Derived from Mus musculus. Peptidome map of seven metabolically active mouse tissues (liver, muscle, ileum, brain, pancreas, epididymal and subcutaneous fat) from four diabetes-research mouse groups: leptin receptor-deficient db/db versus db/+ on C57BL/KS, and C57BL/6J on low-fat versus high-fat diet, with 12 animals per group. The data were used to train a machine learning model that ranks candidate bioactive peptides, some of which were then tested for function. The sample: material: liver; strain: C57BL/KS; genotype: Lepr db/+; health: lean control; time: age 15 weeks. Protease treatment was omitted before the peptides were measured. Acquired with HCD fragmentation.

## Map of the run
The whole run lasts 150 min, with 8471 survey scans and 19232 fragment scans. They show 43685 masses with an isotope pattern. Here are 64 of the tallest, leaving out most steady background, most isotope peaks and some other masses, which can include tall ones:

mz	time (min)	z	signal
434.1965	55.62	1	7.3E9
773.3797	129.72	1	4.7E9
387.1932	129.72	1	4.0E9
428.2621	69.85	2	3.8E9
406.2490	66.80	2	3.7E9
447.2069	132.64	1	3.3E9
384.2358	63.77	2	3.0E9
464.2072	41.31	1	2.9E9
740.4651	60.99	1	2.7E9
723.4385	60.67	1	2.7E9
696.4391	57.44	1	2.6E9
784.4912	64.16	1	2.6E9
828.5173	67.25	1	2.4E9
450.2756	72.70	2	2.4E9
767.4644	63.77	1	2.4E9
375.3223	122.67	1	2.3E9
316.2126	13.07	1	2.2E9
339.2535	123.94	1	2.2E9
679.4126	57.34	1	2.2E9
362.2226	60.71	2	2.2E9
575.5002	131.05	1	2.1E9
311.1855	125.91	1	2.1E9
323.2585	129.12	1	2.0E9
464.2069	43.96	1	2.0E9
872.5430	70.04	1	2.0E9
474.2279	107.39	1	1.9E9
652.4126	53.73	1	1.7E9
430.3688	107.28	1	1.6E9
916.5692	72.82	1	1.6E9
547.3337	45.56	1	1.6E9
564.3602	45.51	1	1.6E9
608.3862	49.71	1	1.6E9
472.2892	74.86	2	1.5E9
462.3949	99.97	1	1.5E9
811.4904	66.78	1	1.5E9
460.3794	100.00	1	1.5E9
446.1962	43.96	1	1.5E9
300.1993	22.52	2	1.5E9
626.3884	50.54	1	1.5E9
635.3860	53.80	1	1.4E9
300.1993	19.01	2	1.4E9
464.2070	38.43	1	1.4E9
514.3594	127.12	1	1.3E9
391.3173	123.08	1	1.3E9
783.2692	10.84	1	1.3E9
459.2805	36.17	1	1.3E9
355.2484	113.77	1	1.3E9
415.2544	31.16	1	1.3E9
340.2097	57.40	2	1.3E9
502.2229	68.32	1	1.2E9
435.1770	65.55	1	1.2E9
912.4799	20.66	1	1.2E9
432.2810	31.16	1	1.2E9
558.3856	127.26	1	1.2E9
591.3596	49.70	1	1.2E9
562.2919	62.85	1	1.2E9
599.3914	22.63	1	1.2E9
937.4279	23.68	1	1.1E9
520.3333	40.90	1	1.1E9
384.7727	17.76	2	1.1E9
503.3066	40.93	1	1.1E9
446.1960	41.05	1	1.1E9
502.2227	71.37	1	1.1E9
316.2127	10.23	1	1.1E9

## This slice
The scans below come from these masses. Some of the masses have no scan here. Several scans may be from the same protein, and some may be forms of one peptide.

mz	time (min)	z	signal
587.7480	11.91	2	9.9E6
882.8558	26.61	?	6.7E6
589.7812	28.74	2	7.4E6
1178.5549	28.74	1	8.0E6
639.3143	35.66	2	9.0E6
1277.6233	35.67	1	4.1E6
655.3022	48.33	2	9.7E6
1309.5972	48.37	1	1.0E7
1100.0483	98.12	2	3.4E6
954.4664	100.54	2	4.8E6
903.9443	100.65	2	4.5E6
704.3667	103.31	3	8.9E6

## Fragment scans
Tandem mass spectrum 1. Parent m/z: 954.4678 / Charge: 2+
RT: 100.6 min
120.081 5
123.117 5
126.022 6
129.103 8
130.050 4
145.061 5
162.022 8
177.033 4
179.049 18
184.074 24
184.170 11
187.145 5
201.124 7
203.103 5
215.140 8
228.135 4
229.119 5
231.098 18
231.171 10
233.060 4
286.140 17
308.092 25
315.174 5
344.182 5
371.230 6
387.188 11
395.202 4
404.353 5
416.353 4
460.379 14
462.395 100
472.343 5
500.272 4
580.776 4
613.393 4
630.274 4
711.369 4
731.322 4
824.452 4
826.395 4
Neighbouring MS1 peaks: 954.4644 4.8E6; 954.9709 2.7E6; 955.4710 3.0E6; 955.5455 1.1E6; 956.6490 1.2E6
Best candidate: TELNGDTITNTMTLGDIV (0.90)
Source protein: Fatty acid-binding protein, liver (Fabp1, P12710)
Marked peaks:
231.171  y2
231.098  b2
344.182  b3
630.274  b6
731.322  b7
826.395  b8-H2O
203.103  a2

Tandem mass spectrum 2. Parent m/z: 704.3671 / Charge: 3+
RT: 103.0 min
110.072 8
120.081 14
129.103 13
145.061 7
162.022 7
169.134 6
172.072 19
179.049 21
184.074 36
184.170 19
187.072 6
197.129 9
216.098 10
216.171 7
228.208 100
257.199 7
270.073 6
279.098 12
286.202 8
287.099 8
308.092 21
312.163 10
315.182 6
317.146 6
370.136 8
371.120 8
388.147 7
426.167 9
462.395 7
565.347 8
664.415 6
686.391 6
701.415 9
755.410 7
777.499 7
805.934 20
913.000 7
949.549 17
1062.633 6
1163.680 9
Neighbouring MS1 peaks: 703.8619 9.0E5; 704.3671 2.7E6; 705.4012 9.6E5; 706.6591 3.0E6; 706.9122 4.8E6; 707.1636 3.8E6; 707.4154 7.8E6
Best candidate: NGDTITNTMTLGDIVYKRV (0.99)
Source protein: Fatty acid-binding protein, liver (Fabp1, P12710)
Marked peaks:
565.347  y4
664.415  y5
777.499  y6
949.549  y8
1062.633  y9
1163.680  y10
755.410  y13++
805.934  y14++
913.000  y16++
172.072  b2
287.099  b3
388.147  b4
270.073  b3-NH3
370.136  b4-H2O
371.120  b4-NH3
317.146  TNT internal

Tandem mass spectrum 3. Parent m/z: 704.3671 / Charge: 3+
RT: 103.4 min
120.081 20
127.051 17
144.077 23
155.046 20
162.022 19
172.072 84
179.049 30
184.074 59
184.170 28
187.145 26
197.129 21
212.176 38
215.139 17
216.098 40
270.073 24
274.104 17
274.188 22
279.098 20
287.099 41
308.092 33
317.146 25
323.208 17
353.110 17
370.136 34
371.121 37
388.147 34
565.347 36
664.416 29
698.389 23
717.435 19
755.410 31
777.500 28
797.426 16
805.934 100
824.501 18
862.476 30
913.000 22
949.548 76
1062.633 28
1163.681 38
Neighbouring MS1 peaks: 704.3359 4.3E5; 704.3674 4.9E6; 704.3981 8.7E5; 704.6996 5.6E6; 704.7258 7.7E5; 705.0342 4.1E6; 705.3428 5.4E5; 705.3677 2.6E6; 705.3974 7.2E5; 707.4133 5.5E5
Same precursor as scan 2 and at about the same time. Shared peaks include that scan's y5, y6, y8, y9, y10, y13++, y14++ and y16++.
Best candidate: NGDTITNTMTLGDIVYKRV (0.99)
Source protein: Fatty acid-binding protein, liver (Fabp1, P12710)
Marked peaks:
274.188  y2
565.347  y4
664.416  y5
777.500  y6
949.548  y8
1062.633  y9
1163.681  y10
698.389  y12++
755.410  y13++
805.934  y14++
862.476  y15++
913.000  y16++
172.072  b2
287.099  b3
388.147  b4
797.426  y14-NH3++
155.046  b2-NH3
270.073  b3-NH3
370.136  b4-H2O
371.121  b4-NH3
144.077  a2
187.145  TI-CO internal
197.129  TI-H2O internal
215.139  TI internal
216.098  TN internal
274.104  GDT internal
317.146  TNT internal

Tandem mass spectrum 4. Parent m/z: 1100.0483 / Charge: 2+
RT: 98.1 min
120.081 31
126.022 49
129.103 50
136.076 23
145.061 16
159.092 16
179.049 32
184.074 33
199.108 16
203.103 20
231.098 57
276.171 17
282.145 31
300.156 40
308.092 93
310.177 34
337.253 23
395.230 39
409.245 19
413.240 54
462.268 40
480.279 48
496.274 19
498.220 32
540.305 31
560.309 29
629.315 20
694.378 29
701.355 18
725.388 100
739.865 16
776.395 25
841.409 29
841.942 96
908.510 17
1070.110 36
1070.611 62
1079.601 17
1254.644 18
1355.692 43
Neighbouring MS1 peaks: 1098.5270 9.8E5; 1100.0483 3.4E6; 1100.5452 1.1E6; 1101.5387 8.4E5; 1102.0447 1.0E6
Best candidate: TELNGDTITNTMTLGDIVYK (0.90)
Source protein: Fatty acid-binding protein, liver (Fabp1, P12710)
Marked peaks:
310.177  y2
409.245  y3
694.378  y6
908.510  y8
1254.644  y11
1355.692  y12
231.098  b2
129.103  y1-H2O
498.220  b5-NH3
203.103  a2
136.076  imm Y

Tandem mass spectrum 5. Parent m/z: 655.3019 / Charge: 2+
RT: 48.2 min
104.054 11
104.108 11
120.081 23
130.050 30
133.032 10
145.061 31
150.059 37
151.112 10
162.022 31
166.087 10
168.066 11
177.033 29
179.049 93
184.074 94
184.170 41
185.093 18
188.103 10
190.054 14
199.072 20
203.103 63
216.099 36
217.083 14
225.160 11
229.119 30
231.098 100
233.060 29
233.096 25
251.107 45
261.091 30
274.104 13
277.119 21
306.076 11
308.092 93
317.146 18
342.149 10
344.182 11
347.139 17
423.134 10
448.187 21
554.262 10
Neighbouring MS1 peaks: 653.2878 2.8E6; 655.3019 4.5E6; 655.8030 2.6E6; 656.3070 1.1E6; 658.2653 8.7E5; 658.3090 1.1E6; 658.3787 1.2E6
Best candidate: TELNGDTITNTM (0.90)
Source protein: Fatty acid-binding protein, liver (Fabp1, P12710)
Marked peaks:
150.059  y1
251.107  y2
231.098  b2
344.182  b3
233.096  y2-H2O
347.139  y3-H2O
448.187  y4-H2O
203.103  a2
274.104  GDT internal
317.146  TNT internal
104.054  imm M

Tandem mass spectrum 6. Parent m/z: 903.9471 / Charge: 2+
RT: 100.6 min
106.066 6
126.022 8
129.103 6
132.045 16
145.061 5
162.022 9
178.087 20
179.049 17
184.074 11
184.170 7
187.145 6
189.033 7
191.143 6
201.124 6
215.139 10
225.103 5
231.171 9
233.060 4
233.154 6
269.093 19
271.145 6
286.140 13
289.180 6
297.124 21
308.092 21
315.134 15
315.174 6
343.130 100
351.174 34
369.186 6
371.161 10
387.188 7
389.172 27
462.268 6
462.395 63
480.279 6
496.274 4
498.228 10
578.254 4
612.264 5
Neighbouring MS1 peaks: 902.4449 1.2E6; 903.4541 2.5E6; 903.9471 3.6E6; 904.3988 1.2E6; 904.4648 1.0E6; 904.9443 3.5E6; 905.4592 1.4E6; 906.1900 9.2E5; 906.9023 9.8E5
Best candidate: ELNGDTITNTMTLGDIV (0.60) or anything else (0.40)
Source protein: Fatty acid-binding protein, liver (Fabp1, P12710), if the peptide is right
Marked peaks:
231.171  y2
612.264  b6-H2O
215.139  a2

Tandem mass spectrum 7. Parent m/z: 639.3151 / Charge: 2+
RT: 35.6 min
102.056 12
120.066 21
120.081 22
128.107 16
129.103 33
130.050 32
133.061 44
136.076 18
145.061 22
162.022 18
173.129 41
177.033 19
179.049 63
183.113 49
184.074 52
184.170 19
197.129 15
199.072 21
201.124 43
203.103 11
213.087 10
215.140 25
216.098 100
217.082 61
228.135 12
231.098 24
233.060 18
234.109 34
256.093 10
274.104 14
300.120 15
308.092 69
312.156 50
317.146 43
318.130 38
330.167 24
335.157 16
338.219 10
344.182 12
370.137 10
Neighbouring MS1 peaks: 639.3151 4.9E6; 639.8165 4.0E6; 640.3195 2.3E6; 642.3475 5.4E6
Best candidate: VTELNGDTITNT (0.90)
Source protein: Fatty acid-binding protein, liver (Fabp1, P12710)
Marked peaks:
120.066  y1
234.109  y2
335.157  y3
201.124  b2
330.167  b3
102.056  y1-H2O
216.098  y2-H2O
217.082  y2-NH3
317.146  y3-H2O
318.130  y3-NH3
183.113  b2-H2O
312.156  b3-H2O
173.129  a2
197.129  TI-H2O internal
203.103  TE-CO internal
213.087  TE-H2O internal
215.140  TI internal
228.135  LN internal
231.098  TE internal
256.093  GDT-H2O internal
274.104  GDT internal
344.182  TEL internal

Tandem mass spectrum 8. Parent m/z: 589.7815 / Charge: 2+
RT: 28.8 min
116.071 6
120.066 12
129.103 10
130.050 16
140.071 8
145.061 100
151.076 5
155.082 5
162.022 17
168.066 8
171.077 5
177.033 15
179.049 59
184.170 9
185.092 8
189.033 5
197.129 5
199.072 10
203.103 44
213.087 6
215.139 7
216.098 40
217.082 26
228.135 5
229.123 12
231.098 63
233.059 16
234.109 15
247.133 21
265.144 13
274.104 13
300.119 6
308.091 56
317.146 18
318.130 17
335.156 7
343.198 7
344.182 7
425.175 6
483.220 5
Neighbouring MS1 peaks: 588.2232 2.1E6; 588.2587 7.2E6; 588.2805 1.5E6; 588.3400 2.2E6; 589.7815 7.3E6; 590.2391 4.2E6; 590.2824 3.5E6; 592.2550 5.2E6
Compared with scan 7, this peptide measures about 99.07 Da lighter. The peaks in common include that scan's y1, y2 and y3. Moved by the same mass: scan 7's b3 to 231.098 (b2 here).
Best candidate: TELNGDTITNT (0.95)
Source protein: Fatty acid-binding protein, liver (Fabp1, P12710)
Marked peaks:
120.066  y1
234.109  y2
335.156  y3
231.098  b2
344.182  b3
216.098  y2-H2O
217.082  y2-NH3
317.146  y3-H2O
318.130  y3-NH3
213.087  b2-H2O
203.103  a2
274.104  GDT internal

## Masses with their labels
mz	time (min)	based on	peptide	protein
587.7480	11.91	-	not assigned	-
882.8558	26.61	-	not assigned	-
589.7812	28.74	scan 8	TELNGDTITNT	Fabp1
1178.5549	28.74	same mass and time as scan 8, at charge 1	TELNGDTITNT	Fabp1
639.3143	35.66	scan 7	VTELNGDTITNT	Fabp1
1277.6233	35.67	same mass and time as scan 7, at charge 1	VTELNGDTITNT	Fabp1
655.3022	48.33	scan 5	TELNGDTITNTM	Fabp1
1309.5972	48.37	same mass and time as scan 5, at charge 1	TELNGDTITNTM	Fabp1
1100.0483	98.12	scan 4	TELNGDTITNTMTLGDIVYK	Fabp1
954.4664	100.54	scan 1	TELNGDTITNTMTLGDIV	Fabp1
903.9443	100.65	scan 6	ELNGDTITNTMTLGDIV (uncertain)	Fabp1, if the peptide is right
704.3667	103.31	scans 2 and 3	NGDTITNTMTLGDIVYKRV	Fabp1

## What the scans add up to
- Scans 1, 2, 3, 4, 5, 7 and 8: 6 peptides of Fatty acid-binding protein, liver (Fabp1, P12710). These scans cover residues 101-123 of its 127 residues. Scan 6 may belong here too.